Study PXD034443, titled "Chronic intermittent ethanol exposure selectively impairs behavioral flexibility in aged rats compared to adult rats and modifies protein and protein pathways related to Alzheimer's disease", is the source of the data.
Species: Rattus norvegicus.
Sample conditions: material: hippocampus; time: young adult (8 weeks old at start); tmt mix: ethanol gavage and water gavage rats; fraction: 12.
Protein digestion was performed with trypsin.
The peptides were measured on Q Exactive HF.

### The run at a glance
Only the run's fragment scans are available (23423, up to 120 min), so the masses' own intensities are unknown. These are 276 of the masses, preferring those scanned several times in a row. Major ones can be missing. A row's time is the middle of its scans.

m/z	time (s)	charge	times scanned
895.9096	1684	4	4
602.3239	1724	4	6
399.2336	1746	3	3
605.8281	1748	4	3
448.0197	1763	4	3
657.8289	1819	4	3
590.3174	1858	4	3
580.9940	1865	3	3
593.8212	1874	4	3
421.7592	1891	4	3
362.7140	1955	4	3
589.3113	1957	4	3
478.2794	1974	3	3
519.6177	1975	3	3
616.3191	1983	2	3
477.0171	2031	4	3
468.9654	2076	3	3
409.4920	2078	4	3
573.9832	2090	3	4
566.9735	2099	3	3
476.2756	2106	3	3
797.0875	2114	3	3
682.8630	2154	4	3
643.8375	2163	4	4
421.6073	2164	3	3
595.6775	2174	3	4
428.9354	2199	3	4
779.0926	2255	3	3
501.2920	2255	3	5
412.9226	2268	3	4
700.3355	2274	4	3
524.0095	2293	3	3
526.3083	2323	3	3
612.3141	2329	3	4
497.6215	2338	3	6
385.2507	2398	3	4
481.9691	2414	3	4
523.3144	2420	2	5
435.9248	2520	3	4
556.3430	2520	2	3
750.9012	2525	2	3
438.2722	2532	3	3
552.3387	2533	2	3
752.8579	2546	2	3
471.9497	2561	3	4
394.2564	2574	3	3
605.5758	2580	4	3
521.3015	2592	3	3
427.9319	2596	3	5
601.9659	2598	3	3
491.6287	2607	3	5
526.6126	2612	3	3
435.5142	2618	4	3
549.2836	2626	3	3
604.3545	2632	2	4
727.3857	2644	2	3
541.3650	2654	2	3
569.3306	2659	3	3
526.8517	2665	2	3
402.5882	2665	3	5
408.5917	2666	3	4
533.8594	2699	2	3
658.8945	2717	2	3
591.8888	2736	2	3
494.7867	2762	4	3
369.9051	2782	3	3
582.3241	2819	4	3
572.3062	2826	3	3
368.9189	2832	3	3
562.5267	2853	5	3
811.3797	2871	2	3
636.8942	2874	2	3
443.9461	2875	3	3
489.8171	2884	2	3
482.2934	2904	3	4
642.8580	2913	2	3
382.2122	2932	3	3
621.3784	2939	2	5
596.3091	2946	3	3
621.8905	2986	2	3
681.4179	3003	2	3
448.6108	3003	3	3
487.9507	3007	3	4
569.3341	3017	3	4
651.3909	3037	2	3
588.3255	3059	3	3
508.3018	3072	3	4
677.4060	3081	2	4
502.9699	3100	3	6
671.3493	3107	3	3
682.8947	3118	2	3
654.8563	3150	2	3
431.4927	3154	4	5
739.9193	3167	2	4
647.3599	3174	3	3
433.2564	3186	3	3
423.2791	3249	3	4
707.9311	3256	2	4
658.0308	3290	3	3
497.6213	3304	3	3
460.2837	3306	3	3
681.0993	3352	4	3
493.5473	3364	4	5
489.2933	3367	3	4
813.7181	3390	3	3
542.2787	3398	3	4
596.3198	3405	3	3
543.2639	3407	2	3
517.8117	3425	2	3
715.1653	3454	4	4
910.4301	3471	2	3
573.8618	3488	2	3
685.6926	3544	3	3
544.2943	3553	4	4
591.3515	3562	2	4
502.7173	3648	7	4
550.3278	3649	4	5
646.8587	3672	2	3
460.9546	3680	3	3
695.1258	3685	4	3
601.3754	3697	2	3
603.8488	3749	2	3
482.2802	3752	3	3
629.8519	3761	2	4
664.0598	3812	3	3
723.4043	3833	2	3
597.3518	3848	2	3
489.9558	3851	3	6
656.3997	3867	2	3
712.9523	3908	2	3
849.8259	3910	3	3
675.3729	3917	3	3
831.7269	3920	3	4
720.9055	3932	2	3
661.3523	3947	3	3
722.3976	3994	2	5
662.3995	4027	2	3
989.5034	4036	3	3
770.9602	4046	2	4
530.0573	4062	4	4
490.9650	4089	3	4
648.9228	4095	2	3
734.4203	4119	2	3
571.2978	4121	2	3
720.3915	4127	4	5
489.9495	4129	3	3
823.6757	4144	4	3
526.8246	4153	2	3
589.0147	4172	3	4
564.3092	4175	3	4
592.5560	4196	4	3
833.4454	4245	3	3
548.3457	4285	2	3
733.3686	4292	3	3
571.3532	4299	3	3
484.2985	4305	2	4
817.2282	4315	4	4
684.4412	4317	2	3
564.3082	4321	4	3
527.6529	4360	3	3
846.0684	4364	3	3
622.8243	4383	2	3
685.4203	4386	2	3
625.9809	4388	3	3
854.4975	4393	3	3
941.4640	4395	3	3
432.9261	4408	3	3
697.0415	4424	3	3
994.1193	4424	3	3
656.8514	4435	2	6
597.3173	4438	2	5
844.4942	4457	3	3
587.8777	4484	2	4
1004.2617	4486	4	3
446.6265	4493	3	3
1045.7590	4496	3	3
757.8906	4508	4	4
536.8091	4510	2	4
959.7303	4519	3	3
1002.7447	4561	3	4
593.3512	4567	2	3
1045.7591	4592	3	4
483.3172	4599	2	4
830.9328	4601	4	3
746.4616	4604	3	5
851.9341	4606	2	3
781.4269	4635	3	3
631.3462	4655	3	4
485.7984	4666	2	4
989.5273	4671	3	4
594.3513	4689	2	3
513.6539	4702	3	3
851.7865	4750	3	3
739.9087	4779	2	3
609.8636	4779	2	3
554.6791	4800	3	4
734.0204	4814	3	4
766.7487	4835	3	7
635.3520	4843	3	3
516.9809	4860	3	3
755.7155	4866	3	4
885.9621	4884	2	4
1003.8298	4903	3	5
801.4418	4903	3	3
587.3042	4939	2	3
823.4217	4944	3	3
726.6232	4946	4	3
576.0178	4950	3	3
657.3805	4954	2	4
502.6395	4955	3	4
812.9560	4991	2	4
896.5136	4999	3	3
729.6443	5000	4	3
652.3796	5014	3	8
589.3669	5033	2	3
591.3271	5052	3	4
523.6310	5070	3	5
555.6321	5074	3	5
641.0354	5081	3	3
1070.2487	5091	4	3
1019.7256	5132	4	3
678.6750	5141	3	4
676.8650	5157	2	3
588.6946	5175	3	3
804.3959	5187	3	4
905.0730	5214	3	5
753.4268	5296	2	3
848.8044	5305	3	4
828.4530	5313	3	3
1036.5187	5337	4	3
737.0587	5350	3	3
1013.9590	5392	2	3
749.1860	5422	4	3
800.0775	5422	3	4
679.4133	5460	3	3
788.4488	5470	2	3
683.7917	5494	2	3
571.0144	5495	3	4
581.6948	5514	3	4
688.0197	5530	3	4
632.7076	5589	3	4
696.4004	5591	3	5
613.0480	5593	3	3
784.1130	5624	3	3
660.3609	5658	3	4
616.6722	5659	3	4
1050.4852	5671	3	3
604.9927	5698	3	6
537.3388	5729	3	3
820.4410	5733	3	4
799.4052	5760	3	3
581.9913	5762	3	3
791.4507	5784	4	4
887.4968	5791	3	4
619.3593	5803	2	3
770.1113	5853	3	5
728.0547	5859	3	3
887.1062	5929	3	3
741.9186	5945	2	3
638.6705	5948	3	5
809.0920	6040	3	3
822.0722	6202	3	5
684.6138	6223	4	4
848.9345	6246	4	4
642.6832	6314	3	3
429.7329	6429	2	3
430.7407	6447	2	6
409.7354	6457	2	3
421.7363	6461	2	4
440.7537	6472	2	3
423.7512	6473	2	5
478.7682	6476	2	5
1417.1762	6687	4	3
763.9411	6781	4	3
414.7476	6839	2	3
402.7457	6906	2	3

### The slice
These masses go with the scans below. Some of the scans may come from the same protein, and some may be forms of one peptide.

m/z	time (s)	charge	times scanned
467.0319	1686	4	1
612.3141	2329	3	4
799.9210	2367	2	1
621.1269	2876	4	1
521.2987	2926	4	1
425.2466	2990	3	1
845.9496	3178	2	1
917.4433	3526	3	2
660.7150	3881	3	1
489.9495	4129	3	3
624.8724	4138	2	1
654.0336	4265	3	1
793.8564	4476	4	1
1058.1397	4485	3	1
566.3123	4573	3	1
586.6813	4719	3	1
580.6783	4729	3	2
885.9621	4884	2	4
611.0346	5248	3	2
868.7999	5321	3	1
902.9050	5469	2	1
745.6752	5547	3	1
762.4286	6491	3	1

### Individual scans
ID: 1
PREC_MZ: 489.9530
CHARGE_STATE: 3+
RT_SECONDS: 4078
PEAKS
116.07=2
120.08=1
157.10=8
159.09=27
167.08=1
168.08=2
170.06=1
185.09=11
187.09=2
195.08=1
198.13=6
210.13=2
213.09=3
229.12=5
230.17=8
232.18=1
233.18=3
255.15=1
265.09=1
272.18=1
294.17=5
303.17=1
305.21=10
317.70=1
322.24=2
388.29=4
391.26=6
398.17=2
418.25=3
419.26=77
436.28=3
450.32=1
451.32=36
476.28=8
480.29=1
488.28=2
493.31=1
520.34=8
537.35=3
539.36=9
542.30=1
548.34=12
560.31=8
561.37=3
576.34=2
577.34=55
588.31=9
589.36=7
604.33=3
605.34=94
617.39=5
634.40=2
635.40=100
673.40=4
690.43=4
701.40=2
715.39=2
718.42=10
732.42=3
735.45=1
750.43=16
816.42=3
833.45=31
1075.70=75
Matched peaks: {"451.32": "y1 +K[TMTpro]", "635.40": "y3 +PS", "750.43": "y4 +D", "419.26": "b1 +[TMTpro]-N", "605.34": "b2 +W", "718.42": "b3 +L", "833.45": "b4 +D", "520.34": "y2-18", "617.39": "y3-18", "732.42": "y4-18", "588.31": "b2-17", "701.40": "b3-17", "816.42": "b4-17", "391.26": "a1", "577.34": "a2", "690.43": "a3", "157.10": "PS-28 internal", "167.08": "PS-18 internal", "185.09": "PS internal", "213.09": "DP internal", "229.12": "LD internal", "159.09": "imm(W)", "305.21": "cleaved tag"}
Best candidate: [TMTpro]-NWLDPSK[TMTpro]
Probability: 99%
Not ruled out: none found
Source protein: Band 4.1-like protein 1 (Epb41l1, Q9WTP0)

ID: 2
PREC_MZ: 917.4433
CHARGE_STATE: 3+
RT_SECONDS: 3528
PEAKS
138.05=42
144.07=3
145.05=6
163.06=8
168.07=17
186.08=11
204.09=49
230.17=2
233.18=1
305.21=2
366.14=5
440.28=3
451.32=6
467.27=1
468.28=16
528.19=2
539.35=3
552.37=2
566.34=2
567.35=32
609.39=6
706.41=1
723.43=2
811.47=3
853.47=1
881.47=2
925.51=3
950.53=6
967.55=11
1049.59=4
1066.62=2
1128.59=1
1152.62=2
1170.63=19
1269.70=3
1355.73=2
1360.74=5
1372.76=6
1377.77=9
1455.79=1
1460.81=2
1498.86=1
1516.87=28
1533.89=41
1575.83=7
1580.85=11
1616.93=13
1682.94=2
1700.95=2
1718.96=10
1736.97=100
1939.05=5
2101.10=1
Matched peaks: {"451.32": "y1 +K[TMTpro]", "552.37": "y2 +T", "609.39": "y3 +G", "723.43": "y4 +N", "967.55": "y6 +PF", "1066.62": "y7 +V", "468.28": "b1 +[TMTpro]-Y", "567.35": "b2 +V", "811.47": "b4 +PF", "925.51": "b5 +N", "706.41": "y4-17", "853.47": "y5-17", "950.53": "y6-17", "1049.59": "y7-17", "440.28": "a1", "539.35": "a2", "138.05": "ox HexNAc fragment", "144.07": "ox HexNAc fragment", "168.07": "ox HexNAc-2H2O", "186.08": "ox HexNAc-H2O", "204.09": "ox HexNAc", "366.14": "ox HexHexNAc", "528.19": "ox Hex2HexNAc", "1533.89": "Y0", "1736.97": "Y1", "305.21": "cleaved tag"}
Best candidate: [TMTpro]-YVPFN[Glycan:HexNAc2Hex5]GTK[TMTpro]
Probability: 90%
Not ruled out: none found
Source protein: Neurofascin (Nfasc, P97685)

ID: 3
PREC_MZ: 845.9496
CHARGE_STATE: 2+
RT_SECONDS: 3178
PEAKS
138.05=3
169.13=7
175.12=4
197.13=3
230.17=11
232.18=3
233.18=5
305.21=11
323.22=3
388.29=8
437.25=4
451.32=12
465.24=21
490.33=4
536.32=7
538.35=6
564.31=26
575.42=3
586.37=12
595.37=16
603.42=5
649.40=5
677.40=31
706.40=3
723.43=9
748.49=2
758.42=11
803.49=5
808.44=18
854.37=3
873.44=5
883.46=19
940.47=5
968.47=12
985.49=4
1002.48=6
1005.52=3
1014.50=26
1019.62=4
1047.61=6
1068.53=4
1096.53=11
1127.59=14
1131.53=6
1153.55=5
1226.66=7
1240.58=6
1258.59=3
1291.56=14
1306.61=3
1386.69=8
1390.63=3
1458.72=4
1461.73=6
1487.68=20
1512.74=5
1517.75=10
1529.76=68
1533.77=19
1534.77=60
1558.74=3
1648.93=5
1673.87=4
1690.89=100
Matched peaks: {"451.32": "y1 +K[TMTpro]", "538.35": "y2 +S", "595.37": "y3 +G", "723.43": "y4 +Q", "883.46": "y5 +C[Carbamidomethyl]", "1014.50": "y6 +M", "1127.59": "y7 +I", "1226.66": "y8 +V", "465.24": "b1 +[TMTpro]-C[Carbamidomethyl]", "564.31": "b2 +V", "677.40": "b3 +I", "808.44": "b4 +M", "968.47": "b5 +C[Carbamidomethyl]", "1096.53": "b6 +Q", "1153.55": "b7 +G", "1240.58": "b8 +S", "706.40": "y4-17", "437.25": "a1", "536.32": "a2", "649.40": "a3", "940.47": "a5", "1068.53": "a6", "1690.89": "parent", "305.21": "cleaved tag"}
Best candidate: [TMTpro]-C[Carbamidomethyl]VIMC[Carbamidomethyl]QGSK[TMTpro]
Probability: 99%
Not ruled out: none found
Source protein: U5 small nuclear ribonucleoprotein 200 kDa helicase (Snrnp200, F1LNJ2)

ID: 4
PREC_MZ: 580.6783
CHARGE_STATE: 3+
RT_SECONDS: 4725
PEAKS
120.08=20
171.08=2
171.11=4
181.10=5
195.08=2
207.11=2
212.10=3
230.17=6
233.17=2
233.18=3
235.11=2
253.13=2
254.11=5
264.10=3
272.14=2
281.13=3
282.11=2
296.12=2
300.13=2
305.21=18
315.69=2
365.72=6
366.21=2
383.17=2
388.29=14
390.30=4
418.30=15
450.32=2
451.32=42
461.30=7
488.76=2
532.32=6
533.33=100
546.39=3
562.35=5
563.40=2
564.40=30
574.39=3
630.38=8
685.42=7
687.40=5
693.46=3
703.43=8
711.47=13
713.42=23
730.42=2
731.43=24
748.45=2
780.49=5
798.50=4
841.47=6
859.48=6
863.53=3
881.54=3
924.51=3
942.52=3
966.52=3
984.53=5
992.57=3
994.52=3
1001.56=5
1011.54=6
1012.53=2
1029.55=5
Matched peaks: {"451.32": "y1 +K[TMTpro]", "564.40": "y2 +L", "711.47": "y3 +F", "798.50": "y4 +S", "881.54": "y5 +T[Dehydrated]", "418.30": "b1 +[TMTpro]-L", "533.33": "b2 +D", "630.38": "b3 +P", "731.43": "b4 +T", "859.48": "b5 +Q", "942.52": "b6 +T[Dehydrated]", "1029.55": "b7 +S", "546.39": "y2-18", "693.46": "y3-18", "780.49": "y4-18", "863.53": "y5-18", "992.57": "y6-17", "713.42": "b4-18", "841.47": "b5-18", "924.51": "b6-18", "1011.54": "b7-18", "1012.53": "b7-17", "390.30": "a1", "703.43": "a4", "1001.56": "a7", "171.08": "T[Dehydrated]S internal", "207.11": "SF-28 internal", "212.10": "QT[Dehydrated] internal", "235.11": "SF internal", "120.08": "imm(F)", "305.21": "cleaved tag"}
Best candidate: [TMTpro]-LDPTQT[Dehydrated]SFLK[TMTpro]
Probability: 90%
Not ruled out: none found
Source protein: Protein NDRG2 (Ndrg2, Q8VBU2)

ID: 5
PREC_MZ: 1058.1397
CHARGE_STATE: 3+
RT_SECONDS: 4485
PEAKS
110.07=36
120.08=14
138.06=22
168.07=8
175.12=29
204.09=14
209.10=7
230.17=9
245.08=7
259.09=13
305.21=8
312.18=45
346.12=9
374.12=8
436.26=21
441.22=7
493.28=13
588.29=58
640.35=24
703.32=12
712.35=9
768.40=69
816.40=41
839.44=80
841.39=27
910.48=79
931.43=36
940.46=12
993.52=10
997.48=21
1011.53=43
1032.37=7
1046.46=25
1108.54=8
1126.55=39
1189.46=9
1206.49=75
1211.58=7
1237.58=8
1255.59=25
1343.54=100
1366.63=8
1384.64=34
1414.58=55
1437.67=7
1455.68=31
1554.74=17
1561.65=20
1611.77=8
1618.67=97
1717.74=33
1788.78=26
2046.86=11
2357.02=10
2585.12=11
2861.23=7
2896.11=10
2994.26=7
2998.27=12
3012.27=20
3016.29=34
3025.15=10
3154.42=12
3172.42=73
Matched peaks: {"175.12": "y1 +R", "312.18": "y2 +H", "441.22": "y3 +E", "588.29": "y4 +F", "703.32": "y5 +D", "816.40": "y6 +L", "931.43": "y7 +D", "1046.46": "y8 +D", "1206.49": "y9 +C[Carbamidomethyl]", "1343.54": "y10 +H", "1414.58": "y11 +A", "1561.65": "y12 +F", "1618.67": "y13 +G", "1717.74": "y14 +V", "1788.78": "y15 +A", "2046.86": "y17 +EE", "436.26": "b1 +[TMTpro]-M", "493.28": "b2 +G", "640.35": "b3 +F", "768.40": "b4 +Q", "839.44": "b5 +A", "910.48": "b6 +A", "1011.53": "b7 +T", "1126.55": "b8 +D", "1255.59": "b9 +E", "1384.64": "b10 +E", "1455.68": "b11 +A", "1554.74": "b12 +V", "1611.77": "b13 +G", "2357.02": "b19", "2585.12": "b21 +LD", "2861.23": "b23 +FE", "2998.27": "b24 +H", "1189.46": "y9-17", "993.52": "b7-18", "1108.54": "b8-18", "1237.58": "b9-18", "1437.67": "b11-18", "3172.42": "parent", "209.10": "AH internal", "245.08": "DE internal", "259.09": "EE internal", "346.12": "TDE internal", "374.12": "DEE internal", "110.07": "imm(H)", "120.08": "imm(F)", "305.21": "cleaved tag"}
Best candidate: [TMTpro]-MGFQAATDEEAVGFAHC[Carbamidomethyl]DDLDFEHR
Probability: 99%
Not ruled out: none found
Source protein: Vesicular inhibitory amino acid transporter (Slc32a1, O35458)

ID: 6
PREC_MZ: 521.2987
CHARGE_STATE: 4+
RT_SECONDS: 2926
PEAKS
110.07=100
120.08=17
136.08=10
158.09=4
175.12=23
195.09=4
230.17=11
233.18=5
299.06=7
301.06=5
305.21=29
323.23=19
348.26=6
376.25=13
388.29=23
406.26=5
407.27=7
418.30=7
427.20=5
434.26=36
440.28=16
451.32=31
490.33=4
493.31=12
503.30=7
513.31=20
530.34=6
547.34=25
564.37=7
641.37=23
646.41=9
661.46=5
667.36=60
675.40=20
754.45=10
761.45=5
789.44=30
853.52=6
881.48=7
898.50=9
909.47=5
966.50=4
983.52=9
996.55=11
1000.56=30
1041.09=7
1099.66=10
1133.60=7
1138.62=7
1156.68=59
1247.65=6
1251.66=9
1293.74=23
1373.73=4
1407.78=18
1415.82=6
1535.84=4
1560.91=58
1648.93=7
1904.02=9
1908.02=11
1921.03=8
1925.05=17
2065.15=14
Matched peaks: {"175.12": "y1 +R", "667.36": "y5", "1099.66": "y6 +K[TMTpro]", "1156.68": "y7 +G", "1293.74": "y8 +H", "1407.78": "y9 +N", "1535.84": "y10 +Q", "1648.93": "y11 +L", "434.26": "b1 +[TMTpro]-E", "547.34": "b2 +L", "675.40": "b3 +Q", "789.44": "b4 +N", "983.52": "b6 +HG", "1415.82": "b7 +K[TMTpro]", "158.09": "y1-17", "909.47": "b5-17", "966.50": "b6-17", "406.26": "a1", "761.45": "a4", "195.09": "HG internal", "490.33": "GK[TMTpro] internal", "110.07": "imm(H)", "120.08": "imm(F)", "305.21": "cleaved tag"}
Best candidate: [TMTpro]-ELQNHGK[TMTpro]PFTFR
Probability: 99%
Not ruled out: none found
Source protein: Metabolism of cobalamin associated A (Mmaa, A0ABK0LT57)

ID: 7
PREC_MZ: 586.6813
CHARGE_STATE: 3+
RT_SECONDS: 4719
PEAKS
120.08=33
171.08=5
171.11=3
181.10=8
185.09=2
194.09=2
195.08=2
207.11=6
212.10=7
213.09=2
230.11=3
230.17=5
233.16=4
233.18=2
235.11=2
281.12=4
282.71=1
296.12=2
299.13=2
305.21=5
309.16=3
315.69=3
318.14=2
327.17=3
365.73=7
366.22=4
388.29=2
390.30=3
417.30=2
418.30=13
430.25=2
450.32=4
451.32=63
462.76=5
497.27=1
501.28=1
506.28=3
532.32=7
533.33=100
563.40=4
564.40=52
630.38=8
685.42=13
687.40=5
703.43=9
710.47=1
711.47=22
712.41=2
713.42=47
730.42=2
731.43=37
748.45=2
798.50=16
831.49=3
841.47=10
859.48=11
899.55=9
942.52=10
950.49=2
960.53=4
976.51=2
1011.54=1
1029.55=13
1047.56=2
Against scan 4, this peptide measures about 18.01 Da heavier. The peaks in common include scan 4's b2, b3, b4, b5, y1, y2, y3 and y4. Shifted by that mass: that scan's b6 to 960.53, b7 to 1047.56, y5 to 899.55.
Matched peaks: {"451.32": "y1 +K[TMTpro]", "564.40": "y2 +L", "282.71": "y2^2+", "711.47": "y3 +F", "798.50": "y4 +S", "899.55": "y5 +T", "418.30": "b1 +[TMTpro]-L", "533.33": "b2 +D", "630.38": "b3 +P", "731.43": "b4 +T", "859.48": "b5 +Q", "960.53": "b6 +T", "1047.56": "b7 +S", "713.42": "b4-18", "841.47": "b5-18", "942.52": "b6-18", "1029.55": "b7-18", "390.30": "a1", "703.43": "a4", "831.49": "a5", "185.09": "DP-28 internal", "207.11": "SF-28 internal", "212.10": "TQ-18 internal", "213.09": "DP internal", "230.11": "TQ internal", "235.11": "SF internal", "309.16": "PTQ-18 internal", "327.17": "PTQ internal", "120.08": "imm(F)", "305.21": "cleaved tag"}
Best candidate: [TMTpro]-LDPTQTSFLK[TMTpro]
Probability: 99%
Not ruled out: none found
Source protein: Protein NDRG2 (Ndrg2, Q8VBU2)

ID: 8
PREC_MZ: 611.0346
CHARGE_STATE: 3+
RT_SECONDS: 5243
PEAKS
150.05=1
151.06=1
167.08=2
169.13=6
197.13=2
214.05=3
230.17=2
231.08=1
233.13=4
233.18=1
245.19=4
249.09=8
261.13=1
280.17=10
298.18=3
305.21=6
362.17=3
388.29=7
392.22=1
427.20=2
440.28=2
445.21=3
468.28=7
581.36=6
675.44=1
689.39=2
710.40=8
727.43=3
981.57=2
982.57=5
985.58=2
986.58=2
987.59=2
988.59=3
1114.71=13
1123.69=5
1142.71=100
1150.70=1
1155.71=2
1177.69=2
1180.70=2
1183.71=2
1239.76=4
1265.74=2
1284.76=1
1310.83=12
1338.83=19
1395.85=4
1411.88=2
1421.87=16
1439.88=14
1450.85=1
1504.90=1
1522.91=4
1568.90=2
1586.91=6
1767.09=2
Matched peaks: {"245.19": "y2 +LL", "392.22": "y3 +M[Oxidation]", "689.39": "y6 +PVT", "468.28": "b1 +[TMTpro]-Y", "581.36": "b2 +L", "710.40": "b3 +E", "1142.71": "b4 +K[TMTpro]", "1239.76": "b5 +P", "1338.83": "b6 +V", "1439.88": "b7 +T", "1586.91": "b8 +M[Oxidation]", "1421.87": "b7-18", "1522.91": "b8-64", "1568.90": "b8-18", "440.28": "a1", "1114.71": "a4", "1310.83": "a6", "1411.88": "a7", "169.13": "PV-28 internal", "197.13": "PV internal", "231.08": "TM[Oxidation]-18 internal", "233.13": "M[Oxidation]L-28 internal", "249.09": "TM[Oxidation] internal", "261.13": "M[Oxidation]L internal", "280.17": "PVT-18 internal", "298.18": "PVT internal", "362.17": "TM[Oxidation]L internal", "445.21": "PVTM[Oxidation] internal", "675.44": "LEK[TMTpro] internal", "305.21": "cleaved tag"}
Best candidate: [TMTpro]-YLEK[TMTpro]PVTM[Oxidation]LL
Probability: 99%
Not ruled out: none found
Source protein: Dihydrolipoyllysine-residue acetyltransferase component of pyruvate dehydrogenase complex, mitochondrial (Dlat, P08461)

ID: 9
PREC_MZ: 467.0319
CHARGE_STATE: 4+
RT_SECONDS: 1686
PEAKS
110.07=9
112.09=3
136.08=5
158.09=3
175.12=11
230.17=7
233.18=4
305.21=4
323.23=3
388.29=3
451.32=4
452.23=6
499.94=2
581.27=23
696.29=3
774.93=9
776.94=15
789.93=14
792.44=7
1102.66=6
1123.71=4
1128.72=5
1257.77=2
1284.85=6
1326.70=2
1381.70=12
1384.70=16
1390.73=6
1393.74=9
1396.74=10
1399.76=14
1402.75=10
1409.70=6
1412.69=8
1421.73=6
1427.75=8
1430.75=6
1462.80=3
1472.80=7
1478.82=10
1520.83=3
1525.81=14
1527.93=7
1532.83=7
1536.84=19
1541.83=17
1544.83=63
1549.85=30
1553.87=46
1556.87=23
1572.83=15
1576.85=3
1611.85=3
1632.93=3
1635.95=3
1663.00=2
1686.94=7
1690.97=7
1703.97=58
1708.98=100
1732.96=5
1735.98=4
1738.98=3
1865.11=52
Matched peaks: {"175.12": "y1 +R", "452.23": "y3 +NY", "581.27": "y4 +E", "696.29": "y5 +D", "1284.85": "b3 +[TMTpro]-K[TMTpro]K[TMTpro]D", "1527.93": "b5 +EN", "158.09": "y1-17", "1865.11": "parent", "112.09": "imm(R-17)", "136.08": "imm(Y)", "305.21": "cleaved tag"}
Best candidate: [TMTpro]-K[TMTpro]K[TMTpro]DENYR
Probability: 90%
Not ruled out: none found
Source protein: Partitioning defective 3 homolog (Pard3, Q9Z340)

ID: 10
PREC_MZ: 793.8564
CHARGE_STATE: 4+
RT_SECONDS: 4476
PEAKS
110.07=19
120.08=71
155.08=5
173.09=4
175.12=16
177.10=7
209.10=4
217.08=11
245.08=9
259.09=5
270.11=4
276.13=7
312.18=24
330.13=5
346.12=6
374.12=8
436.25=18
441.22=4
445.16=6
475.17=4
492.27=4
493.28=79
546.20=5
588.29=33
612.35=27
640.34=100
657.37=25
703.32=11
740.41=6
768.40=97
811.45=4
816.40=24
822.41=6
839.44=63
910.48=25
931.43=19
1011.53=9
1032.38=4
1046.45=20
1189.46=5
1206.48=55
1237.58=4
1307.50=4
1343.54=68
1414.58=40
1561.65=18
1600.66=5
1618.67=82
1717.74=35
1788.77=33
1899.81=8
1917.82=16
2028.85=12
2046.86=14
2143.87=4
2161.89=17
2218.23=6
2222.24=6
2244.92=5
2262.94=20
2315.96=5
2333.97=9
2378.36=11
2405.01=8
The same neutral mass as scan 5, at another charge and at about the same time. Shared peaks include scan 5's y9, y10, y11, y12, y13, y14, y15 and y17.
Matched peaks: {"175.12": "y1 +R", "312.18": "y2 +H", "441.22": "y3 +E", "588.29": "y4 +F", "703.32": "y5 +D", "816.40": "y6 +L", "931.43": "y7 +D", "1046.45": "y8 +D", "1206.48": "y9 +C[Carbamidomethyl]", "1343.54": "y10 +H", "1414.58": "y11 +A", "1561.65": "y12 +F", "1618.67": "y13 +G", "1717.74": "y14 +V", "1788.77": "y15 +A", "1917.82": "y16 +E", "2046.86": "y17 +E", "2161.89": "y18 +D", "2262.94": "y19 +T", "2333.97": "y20 +A", "2405.01": "y21 +A", "436.25": "b1 +[TMTpro]-M", "493.28": "b2 +G", "640.34": "b3 +F", "768.40": "b4 +Q", "839.44": "b5 +A", "910.48": "b6 +A", "1011.53": "b7 +T", "1189.46": "y9-17", "1600.66": "y13-18", "1899.81": "y16-18", "2028.85": "y17-18", "2143.87": "y18-18", "2244.92": "y19-18", "2315.96": "y20-18", "822.41": "b5-17", "1237.58": "b9-18", "612.35": "a3", "740.41": "a4", "811.45": "a5", "155.08": "AT-18 internal", "173.09": "AT internal", "209.10": "AH internal", "217.08": "TD internal", "245.08": "DE internal", "259.09": "EE internal", "276.13": "FQ internal", "330.13": "EEA internal", "346.12": "TDE internal", "374.12": "DEE internal", "445.16": "DEEA internal", "475.17": "TDEE internal", "110.07": "imm(H)", "120.08": "imm(F)"}
Best candidate: [TMTpro]-MGFQAATDEEAVGFAHC[Carbamidomethyl]DDLDFEHR
Probability: 99%
Not ruled out: none found
Source protein: Vesicular inhibitory amino acid transporter (Slc32a1, O35458)

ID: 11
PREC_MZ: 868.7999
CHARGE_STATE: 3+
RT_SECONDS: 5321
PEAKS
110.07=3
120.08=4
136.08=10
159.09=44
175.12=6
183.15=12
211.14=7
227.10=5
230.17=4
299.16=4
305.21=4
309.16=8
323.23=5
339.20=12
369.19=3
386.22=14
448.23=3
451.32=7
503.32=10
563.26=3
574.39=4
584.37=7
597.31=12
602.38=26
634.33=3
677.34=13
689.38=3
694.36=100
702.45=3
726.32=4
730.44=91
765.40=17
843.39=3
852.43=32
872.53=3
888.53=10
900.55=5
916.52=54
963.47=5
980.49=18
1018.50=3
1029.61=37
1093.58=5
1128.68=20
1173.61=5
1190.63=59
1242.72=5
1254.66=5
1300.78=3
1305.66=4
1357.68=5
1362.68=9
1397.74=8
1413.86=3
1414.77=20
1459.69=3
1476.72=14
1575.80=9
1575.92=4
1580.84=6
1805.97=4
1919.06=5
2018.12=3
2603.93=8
Matched peaks: {"175.12": "y1 +R", "386.22": "y3 +PN", "597.31": "y5 +PN", "694.36": "y6 +P", "765.40": "y7 +A", "852.43": "y8 +S", "980.49": "y9 +Q", "1093.58": "y10 +L", "1190.63": "y11 +P", "1305.66": "y12 +D", "1362.68": "y13 +G", "1476.72": "y14 +N", "1575.80": "y15 +V", "503.32": "b2 +[TMTpro]-PT", "602.38": "b3 +V", "730.44": "b4 +Q", "916.52": "b5 +W", "1029.61": "b6 +L", "1128.68": "b7 +V", "1242.72": "b8 +N", "1414.77": "b10 +GD", "369.19": "y3-17", "677.34": "y6-17", "963.47": "y9-17", "1173.61": "y11-17", "1459.69": "y14-17", "584.37": "b3-18", "1397.74": "b10-17", "574.39": "a3", "702.45": "a4", "888.53": "a5", "183.15": "PL-28 internal", "211.14": "PL internal", "309.16": "PPN internal", "339.20": "PLQ internal", "159.09": "imm(W)", "305.21": "cleaved tag"}
Best candidate: [TMTpro]-PTVQWLVNGDPLQSAPPNPNR
Probability: 99%
Not ruled out: none found
Source protein: Neurofascin (Nfasc, P97685)

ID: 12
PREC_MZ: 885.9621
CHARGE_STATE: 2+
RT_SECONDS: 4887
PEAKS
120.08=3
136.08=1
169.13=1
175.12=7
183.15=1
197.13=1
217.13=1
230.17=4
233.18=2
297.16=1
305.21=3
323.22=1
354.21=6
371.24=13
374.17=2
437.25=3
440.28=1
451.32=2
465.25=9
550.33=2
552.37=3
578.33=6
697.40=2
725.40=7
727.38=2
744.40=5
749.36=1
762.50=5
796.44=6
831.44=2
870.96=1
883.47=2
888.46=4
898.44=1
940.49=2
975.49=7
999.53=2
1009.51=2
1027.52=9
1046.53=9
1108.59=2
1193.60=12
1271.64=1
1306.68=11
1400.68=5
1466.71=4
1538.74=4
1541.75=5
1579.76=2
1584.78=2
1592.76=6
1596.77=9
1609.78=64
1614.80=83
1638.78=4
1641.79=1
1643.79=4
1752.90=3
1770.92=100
Matched peaks: {"175.12": "y1 +R", "371.24": "y3 +PV", "744.40": "y6 +PFE", "831.44": "y7 +S", "888.46": "y8 +G", "975.49": "y9 +S", "1046.53": "y10 +A", "1193.60": "y11 +F", "1306.68": "y12 +L", "465.25": "b1 +[TMTpro]-C[Carbamidomethyl]", "578.33": "b2 +L", "725.40": "b3 +F", "796.44": "b4 +A", "883.47": "b5 +S", "940.49": "b6 +G", "1027.52": "b7 +S", "1271.64": "b9 +PF", "1400.68": "b10 +E", "354.21": "y3-17", "727.38": "y6-17", "1009.51": "b7-18", "437.25": "a1", "550.33": "a2", "697.40": "a3", "999.53": "a7", "1770.92": "parent", "374.17": "PFE internal", "120.08": "imm(F)", "305.21": "cleaved tag"}
Best candidate: [TMTpro]-C[Carbamidomethyl]LFASGSPFEPVR
Probability: 99%
Not ruled out: none found
Source protein: Malic enzyme (Me2, A0A0G2K502)

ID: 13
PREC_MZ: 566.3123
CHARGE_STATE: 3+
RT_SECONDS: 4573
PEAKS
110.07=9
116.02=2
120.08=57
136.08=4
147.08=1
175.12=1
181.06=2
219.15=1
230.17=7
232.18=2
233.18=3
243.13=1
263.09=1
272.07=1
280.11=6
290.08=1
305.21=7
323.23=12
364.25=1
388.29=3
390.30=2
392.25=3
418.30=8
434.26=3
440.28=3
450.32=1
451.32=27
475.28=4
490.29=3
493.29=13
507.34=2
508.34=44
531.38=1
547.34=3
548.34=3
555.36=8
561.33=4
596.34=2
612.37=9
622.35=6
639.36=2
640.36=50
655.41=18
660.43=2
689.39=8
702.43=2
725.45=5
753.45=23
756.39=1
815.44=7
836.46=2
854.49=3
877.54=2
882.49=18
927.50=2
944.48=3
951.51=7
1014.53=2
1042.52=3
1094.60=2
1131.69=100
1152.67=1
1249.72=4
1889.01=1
Matched peaks: {"451.32": "y1 +K[TMTpro]", "508.34": "y2 +G", "655.41": "y3 +F", "815.44": "y4 +C[Carbamidomethyl]", "944.48": "y5 +E", "392.25": "b1 +[TMTpro]-S", "493.29": "b2 +T", "640.36": "b3 +F", "753.45": "b4 +I", "882.49": "b5 +E", "1042.52": "b6 +C[Carbamidomethyl]", "475.28": "b2-18", "622.35": "b3-18", "364.25": "a1", "612.37": "a3", "725.45": "a4", "854.49": "a5", "1014.53": "a6", "243.13": "IE internal", "272.07": "EC[Carbamidomethyl]-18 internal", "290.08": "EC[Carbamidomethyl] internal", "120.08": "imm(F)", "305.21": "cleaved tag"}
Best candidate: [TMTpro]-STFIEC[Carbamidomethyl]FGK[TMTpro]
Probability: 99%
Not ruled out: none found
Source protein: Metabolism of cobalamin associated A (Mmaa, A0ABK0LT57)

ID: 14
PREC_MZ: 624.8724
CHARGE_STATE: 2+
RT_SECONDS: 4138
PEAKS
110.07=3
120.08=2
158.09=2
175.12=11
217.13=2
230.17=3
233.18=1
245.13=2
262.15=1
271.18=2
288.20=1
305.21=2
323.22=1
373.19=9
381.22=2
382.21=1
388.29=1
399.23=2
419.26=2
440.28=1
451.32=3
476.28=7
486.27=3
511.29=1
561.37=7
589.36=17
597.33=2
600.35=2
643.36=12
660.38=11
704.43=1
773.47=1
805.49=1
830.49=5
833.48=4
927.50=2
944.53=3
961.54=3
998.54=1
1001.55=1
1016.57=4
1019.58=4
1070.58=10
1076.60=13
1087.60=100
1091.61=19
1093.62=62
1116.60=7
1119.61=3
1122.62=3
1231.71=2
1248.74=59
Matched peaks: {"175.12": "y1 +R", "288.20": "y2 +L", "660.38": "y5 +PFQ", "773.47": "y6 +I", "830.49": "y7 +G", "419.26": "b1 +[TMTpro]-N", "476.28": "b2 +G", "589.36": "b3 +I", "833.48": "b5 +PF", "961.54": "b6 +Q", "158.09": "y1-17", "271.18": "y2-17", "399.23": "y3-17", "643.36": "y5-17", "561.37": "a3", "805.49": "a5", "1248.74": "parent", "373.19": "PFQ internal", "486.27": "IPFQ internal", "120.08": "imm(F)", "305.21": "cleaved tag"}
Best candidate: [TMTpro]-NGIPFQLR
Probability: 99%
Not ruled out: none found
Source protein: glutathione transferase (Gstt3, A0A8I6GKZ0)

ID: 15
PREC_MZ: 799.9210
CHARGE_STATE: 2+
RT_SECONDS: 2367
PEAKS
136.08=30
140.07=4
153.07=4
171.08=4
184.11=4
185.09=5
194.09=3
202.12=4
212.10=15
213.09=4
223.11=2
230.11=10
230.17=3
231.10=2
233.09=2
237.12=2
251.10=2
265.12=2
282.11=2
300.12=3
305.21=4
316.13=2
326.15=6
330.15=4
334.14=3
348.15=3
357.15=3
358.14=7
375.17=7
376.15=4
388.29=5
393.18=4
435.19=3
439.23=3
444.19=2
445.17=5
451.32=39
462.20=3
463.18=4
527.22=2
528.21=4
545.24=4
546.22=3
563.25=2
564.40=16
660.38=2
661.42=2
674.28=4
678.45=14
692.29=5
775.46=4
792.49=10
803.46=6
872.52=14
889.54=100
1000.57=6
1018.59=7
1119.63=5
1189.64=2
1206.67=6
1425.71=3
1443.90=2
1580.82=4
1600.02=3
Matched peaks: {"451.32": "y1 +K[TMTpro]", "564.40": "y2 +L", "678.45": "y3 +N", "792.49": "y4 +N", "889.54": "y5 +P", "1018.59": "y6 +E", "1119.63": "y7 +T", "1206.67": "y8 +S", "230.11": "b2 +QT", "393.18": "b3 +Y", "661.42": "y3-17", "775.46": "y4-17", "872.52": "y5-17", "1000.57": "y6-18", "1189.64": "y8-17", "212.10": "b2-18", "213.09": "b2-17", "375.17": "b3-18", "376.15": "b3-17", "462.20": "b4-18", "463.18": "b4-17", "563.25": "b5-18", "692.29": "b6-18", "202.12": "a2", "223.11": "YS-28 internal", "231.10": "TE internal", "233.09": "YS-18 internal", "237.12": "TY-28 internal", "251.10": "YS internal", "265.12": "TY internal", "326.15": "PNN internal", "439.23": "PNNL internal", "136.08": "imm(Y)", "305.21": "cleaved tag"}
Best candidate: QTYSTEPNNLK[TMTpro]
Probability: 99%
Not ruled out: none found
Source protein: Large ribosomal subunit protein eL28 (Rpl28, P17702)

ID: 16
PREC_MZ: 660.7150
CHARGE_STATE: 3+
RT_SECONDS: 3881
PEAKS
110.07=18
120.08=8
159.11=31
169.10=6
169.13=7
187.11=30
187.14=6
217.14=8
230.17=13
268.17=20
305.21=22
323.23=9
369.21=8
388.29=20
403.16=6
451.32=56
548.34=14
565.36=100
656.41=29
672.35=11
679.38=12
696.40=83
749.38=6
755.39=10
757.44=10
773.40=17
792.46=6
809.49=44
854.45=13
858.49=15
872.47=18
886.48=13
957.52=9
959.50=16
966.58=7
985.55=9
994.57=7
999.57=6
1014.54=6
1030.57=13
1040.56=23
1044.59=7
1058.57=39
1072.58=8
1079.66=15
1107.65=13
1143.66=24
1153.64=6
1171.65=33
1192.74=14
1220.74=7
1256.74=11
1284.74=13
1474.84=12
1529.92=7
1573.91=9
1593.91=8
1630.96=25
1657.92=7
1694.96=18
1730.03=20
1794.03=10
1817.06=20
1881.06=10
Matched peaks: {"451.32": "y1 +K[TMTpro]", "565.36": "y2 +N", "696.40": "y3 +M", "809.49": "y4 +L", "1593.91": "y11", "1694.96": "y12 +T", "1794.03": "y13 +V", "1881.06": "y14 +S", "187.11": "b2 +VS", "656.41": "b6", "957.52": "b9 +P[Oxidation]GM", "1058.57": "b10 +T", "1171.65": "b11 +L", "1284.74": "b12 +L", "548.34": "y2-17", "679.38": "y3-17", "792.46": "y4-17", "169.10": "b2-18", "268.17": "b3-18", "369.21": "b4-18", "1040.56": "b10-18", "1153.64": "b11-18", "159.11": "a2", "1030.57": "a10", "1143.66": "a11", "1256.74": "a12", "403.16": "P[Oxidation]GMT internal", "305.21": "cleaved tag"}
Best candidate: VSVTIRP[Oxidation]GMTLLMNK[TMTpro]
Probability: 85%
Not ruled out: VSVTIRPGM[Oxidation]TLLMNK[TMTpro] - 15%
Source protein: D-dopachrome decarboxylase (Ddt, P80254)

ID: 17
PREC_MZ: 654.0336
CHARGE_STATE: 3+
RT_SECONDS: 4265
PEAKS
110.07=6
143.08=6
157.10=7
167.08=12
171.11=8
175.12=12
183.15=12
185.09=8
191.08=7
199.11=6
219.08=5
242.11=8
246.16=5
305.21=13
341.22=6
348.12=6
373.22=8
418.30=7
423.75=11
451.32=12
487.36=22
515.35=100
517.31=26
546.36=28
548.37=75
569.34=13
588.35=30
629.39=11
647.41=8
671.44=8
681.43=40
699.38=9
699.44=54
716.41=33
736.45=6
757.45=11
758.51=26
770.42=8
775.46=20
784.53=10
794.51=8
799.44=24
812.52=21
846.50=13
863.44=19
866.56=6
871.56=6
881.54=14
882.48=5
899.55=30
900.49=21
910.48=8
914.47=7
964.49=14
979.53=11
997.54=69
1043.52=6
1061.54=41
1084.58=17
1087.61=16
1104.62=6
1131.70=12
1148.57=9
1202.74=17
Matched peaks: {"175.12": "y1 +R", "246.16": "y2 +A", "517.31": "y5 +GTI", "588.35": "y6 +A", "716.41": "y7 +Q", "863.44": "y8 +M[Oxidation]", "964.49": "y9 +T", "1061.54": "y10 +P", "1148.57": "y11 +S", "515.35": "b2 +[TMTpro]-PL", "699.44": "b4 +PS", "812.52": "b5 +L", "899.55": "b6 +S", "699.38": "y7-17", "799.44": "y8-64", "900.49": "y9-64", "997.54": "y10-64", "1043.52": "y10-18", "1084.58": "y11-64", "681.43": "b4-18", "794.51": "b5-18", "881.54": "b6-18", "487.36": "a2", "671.44": "a4", "784.53": "a5", "871.56": "a6", "157.10": "PS-28 internal", "167.08": "PS-18 internal", "171.11": "PT-28 internal", "185.09": "PS internal", "199.11": "PT internal", "305.21": "cleaved tag"}
Best candidate: [TMTpro]-PLPSLSPTM[Oxidation]QAGTIAR
Probability: 99%
Not ruled out: none found
Source protein: Dihydrolipoyllysine-residue acetyltransferase component of pyruvate dehydrogenase complex, mitochondrial (Dlat, P08461)

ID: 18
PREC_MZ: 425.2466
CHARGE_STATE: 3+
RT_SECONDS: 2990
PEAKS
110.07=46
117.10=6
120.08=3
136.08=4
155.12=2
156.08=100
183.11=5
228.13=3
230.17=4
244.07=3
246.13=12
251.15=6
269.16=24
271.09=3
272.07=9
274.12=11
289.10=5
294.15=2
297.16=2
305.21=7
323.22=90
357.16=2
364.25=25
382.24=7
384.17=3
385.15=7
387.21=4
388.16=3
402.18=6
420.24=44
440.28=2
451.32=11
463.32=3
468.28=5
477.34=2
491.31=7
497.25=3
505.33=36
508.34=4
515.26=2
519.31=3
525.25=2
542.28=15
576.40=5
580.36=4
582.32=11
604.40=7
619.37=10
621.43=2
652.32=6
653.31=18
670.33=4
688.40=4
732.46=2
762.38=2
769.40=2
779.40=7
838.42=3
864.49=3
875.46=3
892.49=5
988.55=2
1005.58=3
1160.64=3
Matched peaks: {"156.08": "y1 +H", "269.16": "y2 +L", "382.24": "y3 +L", "542.28": "y4 +C[Carbamidomethyl]", "670.33": "y5 +Q", "769.40": "y6 +V", "505.33": "b2 +[TMTpro]-LS", "604.40": "b3 +V", "732.46": "b4 +Q", "892.49": "b5 +C[Carbamidomethyl]", "1005.58": "b6 +L", "251.15": "y2-18", "653.31": "y5-17", "838.42": "y7-18", "875.46": "b5-17", "988.55": "b6-17", "477.34": "a2", "576.40": "a3", "864.49": "a5", "228.13": "VQ internal", "246.13": "C[Carbamidomethyl]L-28 internal", "274.12": "C[Carbamidomethyl]L internal", "289.10": "QC[Carbamidomethyl] internal", "387.21": "C[Carbamidomethyl]LL internal", "388.16": "VQC[Carbamidomethyl] internal", "402.18": "QC[Carbamidomethyl]L internal", "515.26": "QC[Carbamidomethyl]LL internal", "110.07": "imm(H)", "305.21": "cleaved tag"}
Best candidate: [TMTpro]-LSVQC[Carbamidomethyl]LLH
Probability: 99%
Not ruled out: none found
Source protein: glutathione transferase (Gstt3, A0A8I6GKZ0)

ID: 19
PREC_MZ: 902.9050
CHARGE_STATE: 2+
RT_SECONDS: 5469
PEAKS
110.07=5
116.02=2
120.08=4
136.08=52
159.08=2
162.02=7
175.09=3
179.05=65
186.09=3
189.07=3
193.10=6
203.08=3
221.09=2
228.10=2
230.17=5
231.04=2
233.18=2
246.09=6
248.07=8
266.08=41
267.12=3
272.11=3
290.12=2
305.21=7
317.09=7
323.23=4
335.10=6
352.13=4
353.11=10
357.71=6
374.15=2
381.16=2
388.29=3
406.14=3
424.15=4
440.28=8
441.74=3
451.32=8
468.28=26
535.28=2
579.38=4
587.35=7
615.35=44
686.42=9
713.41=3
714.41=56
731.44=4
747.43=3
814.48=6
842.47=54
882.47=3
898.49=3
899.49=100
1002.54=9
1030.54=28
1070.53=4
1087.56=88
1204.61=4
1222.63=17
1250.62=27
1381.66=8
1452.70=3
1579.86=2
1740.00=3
Matched peaks: {"179.05": "y1 +C[Carbamidomethyl]", "266.08": "y2 +S", "353.11": "y3 +S", "424.15": "y4 +A", "468.28": "b1 +[TMTpro]-Y", "615.35": "b2 +F", "714.41": "b3 +V", "842.47": "b4 +Q", "899.49": "b5 +G", "1030.54": "b6 +M", "1087.56": "b7 +G", "1250.62": "b8 +Y", "1381.66": "b9 +M", "1452.70": "b10 +A", "248.07": "y2-18", "335.10": "y3-18", "406.14": "y4-18", "882.47": "b5-17", "1070.53": "b7-17", "440.28": "a1", "587.35": "a2", "686.42": "a3", "814.48": "a4", "1002.54": "a6", "1222.63": "a8", "159.08": "AS internal", "175.09": "MA-28 internal", "186.09": "QG internal", "189.07": "GM internal", "193.10": "GY-28 internal", "203.08": "MA internal", "221.09": "GY internal", "246.09": "GMG internal", "272.11": "MAS-18 internal", "290.12": "MAS internal", "352.13": "MGY internal", "374.15": "QGMG internal", "120.08": "imm(F)", "136.08": "imm(Y)", "305.21": "cleaved tag"}
Best candidate: [TMTpro]-YFVQGMGYMASSC[Carbamidomethyl]
Probability: 99%
Not ruled out: none found
Source protein: Protein NDRG2 (Ndrg2, Q8VBU2)

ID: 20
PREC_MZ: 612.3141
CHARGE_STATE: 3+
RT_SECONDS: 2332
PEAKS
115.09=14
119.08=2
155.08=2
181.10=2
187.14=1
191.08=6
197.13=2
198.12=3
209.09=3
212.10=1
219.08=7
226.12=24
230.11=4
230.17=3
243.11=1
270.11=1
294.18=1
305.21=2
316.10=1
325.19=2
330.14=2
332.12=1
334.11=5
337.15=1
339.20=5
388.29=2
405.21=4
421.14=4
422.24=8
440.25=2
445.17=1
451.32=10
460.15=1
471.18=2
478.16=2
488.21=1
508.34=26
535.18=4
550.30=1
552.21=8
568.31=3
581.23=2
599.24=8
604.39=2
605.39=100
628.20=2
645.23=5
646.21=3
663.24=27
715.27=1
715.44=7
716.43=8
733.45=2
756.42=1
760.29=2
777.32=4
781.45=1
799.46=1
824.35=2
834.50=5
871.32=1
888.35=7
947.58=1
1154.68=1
Matched peaks: {"451.32": "y1 +K[TMTpro]", "508.34": "y2 +G", "605.39": "y3 +P", "733.45": "y4 +Q", "834.50": "y5 +T", "947.58": "y6 +L", "219.08": "b2 +M[Oxidation]A", "334.11": "b3 +D", "421.14": "b4 +S", "478.16": "b5 +G", "535.18": "b6 +G", "663.24": "b7 +Q", "760.29": "b8 +P", "888.35": "b9 +Q", "715.44": "y4-18", "716.43": "y4-17", "1154.68": "y8-18", "155.08": "b2-64", "270.11": "b3-64", "316.10": "b3-18", "460.15": "b5-18", "471.18": "b6-64", "599.24": "b7-64", "645.23": "b7-18", "646.21": "b7-17", "824.35": "b9-64", "871.32": "b9-17", "191.08": "a2", "198.12": "QP-28 internal", "212.10": "TQ-18 internal", "226.12": "QP internal", "230.11": "TQ internal", "243.11": "GGQ internal", "330.14": "SGGQ internal", "339.20": "PQL internal", "440.25": "PQLT internal", "568.31": "PQLTQ internal", "305.21": "cleaved tag"}
Best candidate: M[Oxidation]ADSGGQPQLTQPGK[TMTpro]
Probability: 99%
Not ruled out: none found
Source protein: Protein NDRG2 (Ndrg2, Q8VBU2)

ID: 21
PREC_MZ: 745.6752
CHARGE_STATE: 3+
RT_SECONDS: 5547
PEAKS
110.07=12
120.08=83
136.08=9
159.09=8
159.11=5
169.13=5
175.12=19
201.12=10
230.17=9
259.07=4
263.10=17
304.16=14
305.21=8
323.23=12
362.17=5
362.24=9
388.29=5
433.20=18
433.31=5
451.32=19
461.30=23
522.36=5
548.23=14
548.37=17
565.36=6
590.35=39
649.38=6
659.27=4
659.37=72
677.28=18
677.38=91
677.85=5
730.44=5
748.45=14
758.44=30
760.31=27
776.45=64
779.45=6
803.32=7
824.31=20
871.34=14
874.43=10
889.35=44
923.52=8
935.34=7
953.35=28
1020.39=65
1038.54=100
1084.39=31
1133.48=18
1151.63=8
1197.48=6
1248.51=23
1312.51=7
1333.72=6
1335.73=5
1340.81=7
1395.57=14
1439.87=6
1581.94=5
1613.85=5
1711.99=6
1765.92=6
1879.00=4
Matched peaks: {"175.12": "y1 +R", "304.16": "y2 +E", "433.20": "y3 +E", "548.23": "y4 +D", "677.28": "y5 +E", "824.31": "y6 +M[Oxidation]", "953.35": "y7 +E", "1084.39": "y8 +M", "1197.48": "y9 +I", "1312.51": "y10 +D", "362.24": "b1 +[TMTpro]-G", "461.30": "b2 +V", "590.35": "b3 +E", "677.38": "b4 +S", "776.45": "b5 +V", "923.52": "b6 +F", "1038.54": "b7 +D", "1151.63": "b8 +I", "659.27": "y5-18", "760.31": "y6-64", "889.35": "y7-64", "935.34": "y7-18", "1020.39": "y8-64", "1133.48": "y9-64", "1248.51": "y10-64", "1395.57": "y11-64", "659.37": "b4-18", "758.44": "b5-18", "433.31": "a2", "649.38": "a4", "748.45": "a5", "263.10": "FD internal", "362.17": "VFD internal", "120.08": "imm(F)", "305.21": "cleaved tag"}
Best candidate: [TMTpro]-GVESVFDIMEM[Oxidation]EDEER
Probability: 99%
Not ruled out: none found
Source protein: U5 small nuclear ribonucleoprotein 200 kDa helicase (Snrnp200, F1LNJ2)

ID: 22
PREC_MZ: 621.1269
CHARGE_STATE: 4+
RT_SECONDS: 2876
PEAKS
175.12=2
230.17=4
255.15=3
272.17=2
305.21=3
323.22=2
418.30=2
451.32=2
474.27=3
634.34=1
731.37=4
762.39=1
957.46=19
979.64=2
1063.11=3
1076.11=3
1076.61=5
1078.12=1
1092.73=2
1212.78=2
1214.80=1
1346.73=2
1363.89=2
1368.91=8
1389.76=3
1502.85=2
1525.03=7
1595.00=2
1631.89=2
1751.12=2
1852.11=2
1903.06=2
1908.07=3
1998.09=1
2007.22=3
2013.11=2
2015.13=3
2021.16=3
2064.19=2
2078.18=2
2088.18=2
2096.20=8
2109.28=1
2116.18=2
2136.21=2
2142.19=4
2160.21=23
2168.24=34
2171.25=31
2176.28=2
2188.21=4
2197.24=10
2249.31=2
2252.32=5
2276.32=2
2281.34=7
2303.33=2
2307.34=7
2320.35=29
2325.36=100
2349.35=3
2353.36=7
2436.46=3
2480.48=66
Matched peaks: {"175.12": "y1 +R", "272.17": "y2 +P", "474.27": "y4 +TT", "731.37": "y6 +QE", "957.46": "y8 +PE", "1389.76": "y9 +K[TMTpro]", "1502.85": "y10 +L", "1631.89": "y11 +E", "2064.19": "y12 +K[TMTpro]", "418.30": "b1 +[TMTpro]-I", "979.64": "b3 +K[TMTpro]E", "1092.73": "b4 +L", "1525.03": "b5 +K[TMTpro]", "1751.12": "b7 +PE", "2109.28": "b10 +QET", "255.15": "y2-17", "305.21": "cleaved tag"}
Best candidate: [TMTpro]-IK[TMTpro]ELK[TMTpro]PEQETTPR
Probability: 90%
Not ruled out: none found
Source protein: Band 4.1-like protein 1 (Epb41l1, Q9WTP0)

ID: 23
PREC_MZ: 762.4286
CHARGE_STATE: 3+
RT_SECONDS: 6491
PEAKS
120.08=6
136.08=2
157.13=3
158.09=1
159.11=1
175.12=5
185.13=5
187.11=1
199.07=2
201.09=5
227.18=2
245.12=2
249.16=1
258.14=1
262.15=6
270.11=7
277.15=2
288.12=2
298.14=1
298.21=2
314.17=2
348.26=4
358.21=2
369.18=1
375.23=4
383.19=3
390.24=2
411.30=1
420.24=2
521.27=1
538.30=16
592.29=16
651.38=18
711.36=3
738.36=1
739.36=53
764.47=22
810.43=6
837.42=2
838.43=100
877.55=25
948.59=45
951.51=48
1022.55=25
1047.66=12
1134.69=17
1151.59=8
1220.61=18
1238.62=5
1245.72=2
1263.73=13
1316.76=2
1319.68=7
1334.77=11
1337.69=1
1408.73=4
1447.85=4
Matched peaks: {"175.12": "y1 +R", "262.15": "y2 +S", "375.23": "y3 +L", "538.30": "y4 +Y", "651.38": "y5 +L", "764.47": "y6 +L", "877.55": "y7 +I", "948.59": "y8 +A", "1047.66": "y9 +V", "1134.69": "y10 +S", "1263.73": "y11 +E", "1334.77": "y12 +A", "1447.85": "y13 +L", "420.24": "b1 +[TMTpro]-D", "592.29": "b3 +GD", "739.36": "b4 +F", "838.43": "b5 +V", "951.51": "b6 +L", "1022.55": "b7 +A", "1151.59": "b8 +E", "1238.62": "b9 +S", "1337.69": "b10 +V", "1408.73": "b11 +A", "158.09": "y1-17", "245.12": "y2-17", "358.21": "y3-17", "521.27": "y4-17", "1245.72": "y11-18", "1316.76": "y12-18", "1220.61": "b9-18", "1319.68": "b10-18", "711.36": "a4", "810.43": "a5", "157.13": "LA-28 internal", "159.11": "SV-28 internal", "185.13": "LA internal", "187.11": "SV internal", "201.09": "AE internal", "227.18": "IL internal", "249.16": "LY-28 internal", "258.14": "SVA internal", "270.11": "AES-18 internal", "277.15": "LY internal", "288.12": "AES internal", "298.21": "AIL internal", "314.17": "LAE internal", "390.24": "LLY internal", "411.30": "AILL internal", "120.08": "imm(F)", "136.08": "imm(Y)"}
Best candidate: [TMTpro]-DGDFVLAESVAILLYLSR
Probability: 99%
Not ruled out: none found
Source protein: glutathione transferase (Gstt3, A0A8I6GKZ0)

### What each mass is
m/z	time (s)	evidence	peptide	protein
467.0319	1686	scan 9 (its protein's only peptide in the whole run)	[TMTpro]-K[TMTpro]K[TMTpro]DENYR	Pard3 (rests on one peptide)
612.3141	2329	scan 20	M[Oxidation]ADSGGQPQLTQPGK[TMTpro]	Ndrg2
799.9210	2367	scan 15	QTYSTEPNNLK[TMTpro]	Rpl28
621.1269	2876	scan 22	[TMTpro]-IK[TMTpro]ELK[TMTpro]PEQETTPR	Epb41l1
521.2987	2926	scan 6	[TMTpro]-ELQNHGK[TMTpro]PFTFR	Mmaa
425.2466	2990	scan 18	[TMTpro]-LSVQC[Carbamidomethyl]LLH	Gstt3
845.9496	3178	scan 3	[TMTpro]-C[Carbamidomethyl]VIMC[Carbamidomethyl]QGSK[TMTpro]	Snrnp200
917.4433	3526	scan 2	[TMTpro]-YVPFN[Glycan:HexNAc2Hex5]GTK[TMTpro]	Nfasc
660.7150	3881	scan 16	VSVTIRP[Oxidation]GMTLLMNK[TMTpro] (site uncertain)	Ddt
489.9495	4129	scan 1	[TMTpro]-NWLDPSK[TMTpro]	Epb41l1
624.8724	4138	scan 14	[TMTpro]-NGIPFQLR	Gstt3
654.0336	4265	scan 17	[TMTpro]-PLPSLSPTM[Oxidation]QAGTIAR	Dlat
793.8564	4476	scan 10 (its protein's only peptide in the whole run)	[TMTpro]-MGFQAATDEEAVGFAHC[Carbamidomethyl]DDLDFEHR	Slc32a1 (rests on one peptide)
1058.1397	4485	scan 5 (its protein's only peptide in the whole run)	[TMTpro]-MGFQAATDEEAVGFAHC[Carbamidomethyl]DDLDFEHR	Slc32a1 (rests on one peptide)
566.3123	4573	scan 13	[TMTpro]-STFIEC[Carbamidomethyl]FGK[TMTpro]	Mmaa
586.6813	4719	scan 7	[TMTpro]-LDPTQTSFLK[TMTpro]	Ndrg2
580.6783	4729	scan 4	[TMTpro]-LDPTQT[Dehydrated]SFLK[TMTpro]	Ndrg2
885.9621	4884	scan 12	[TMTpro]-C[Carbamidomethyl]LFASGSPFEPVR	Me2
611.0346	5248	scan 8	[TMTpro]-YLEK[TMTpro]PVTM[Oxidation]LL	Dlat
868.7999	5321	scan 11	[TMTpro]-PTVQWLVNGDPLQSAPPNPNR	Nfasc
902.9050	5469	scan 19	[TMTpro]-YFVQGMGYMASSC[Carbamidomethyl]	Ndrg2
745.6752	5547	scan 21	[TMTpro]-GVESVFDIMEM[Oxidation]EDEER	Snrnp200
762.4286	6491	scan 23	[TMTpro]-DGDFVLAESVAILLYLSR	Gstt3

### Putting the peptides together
- Scans 1 and 22: 2 peptides of Band 4.1-like protein 1 (Epb41l1, Q9WTP0). These scans cover residues 150-156 and 479-491 of its 879 residues.
- Scans 2 and 11: 2 peptides of Neurofascin (Nfasc, P97685). These scans cover residues 366-386 and 862-869 of its 1240 residues.
- Scans 3 and 21: 2 peptides of U5 small nuclear ribonucleoprotein 200 kDa helicase (Snrnp200, F1LNJ2). These scans cover residues 1705-1713 and 1981-1996 of its 2139 residues.
- Scans 4, 7, 19 and 20: 3 peptides of Protein NDRG2 (Ndrg2, Q8VBU2). These scans cover residues 278-302 and 309-321 of its 371 residues.
- Scans 6 and 13: 2 peptides of Metabolism of cobalamin associated A (Mmaa, A0ABK0LT57). These scans cover residues 131-142 and 154-162 of its 425 residues.
- Scans 8 and 17: 2 peptides of Dihydrolipoyllysine-residue acetyltransferase component of pyruvate dehydrogenase complex, mitochondrial (Dlat, P08461). These scans cover residues 86-101 and 623-632 of its 632 residues.
- Scans 14, 18 and 23: 3 peptides of glutathione transferase (Gstt3, A0A8I6GKZ0). These scans cover residues 81-88, 116-133 and 291-298 of its 298 residues.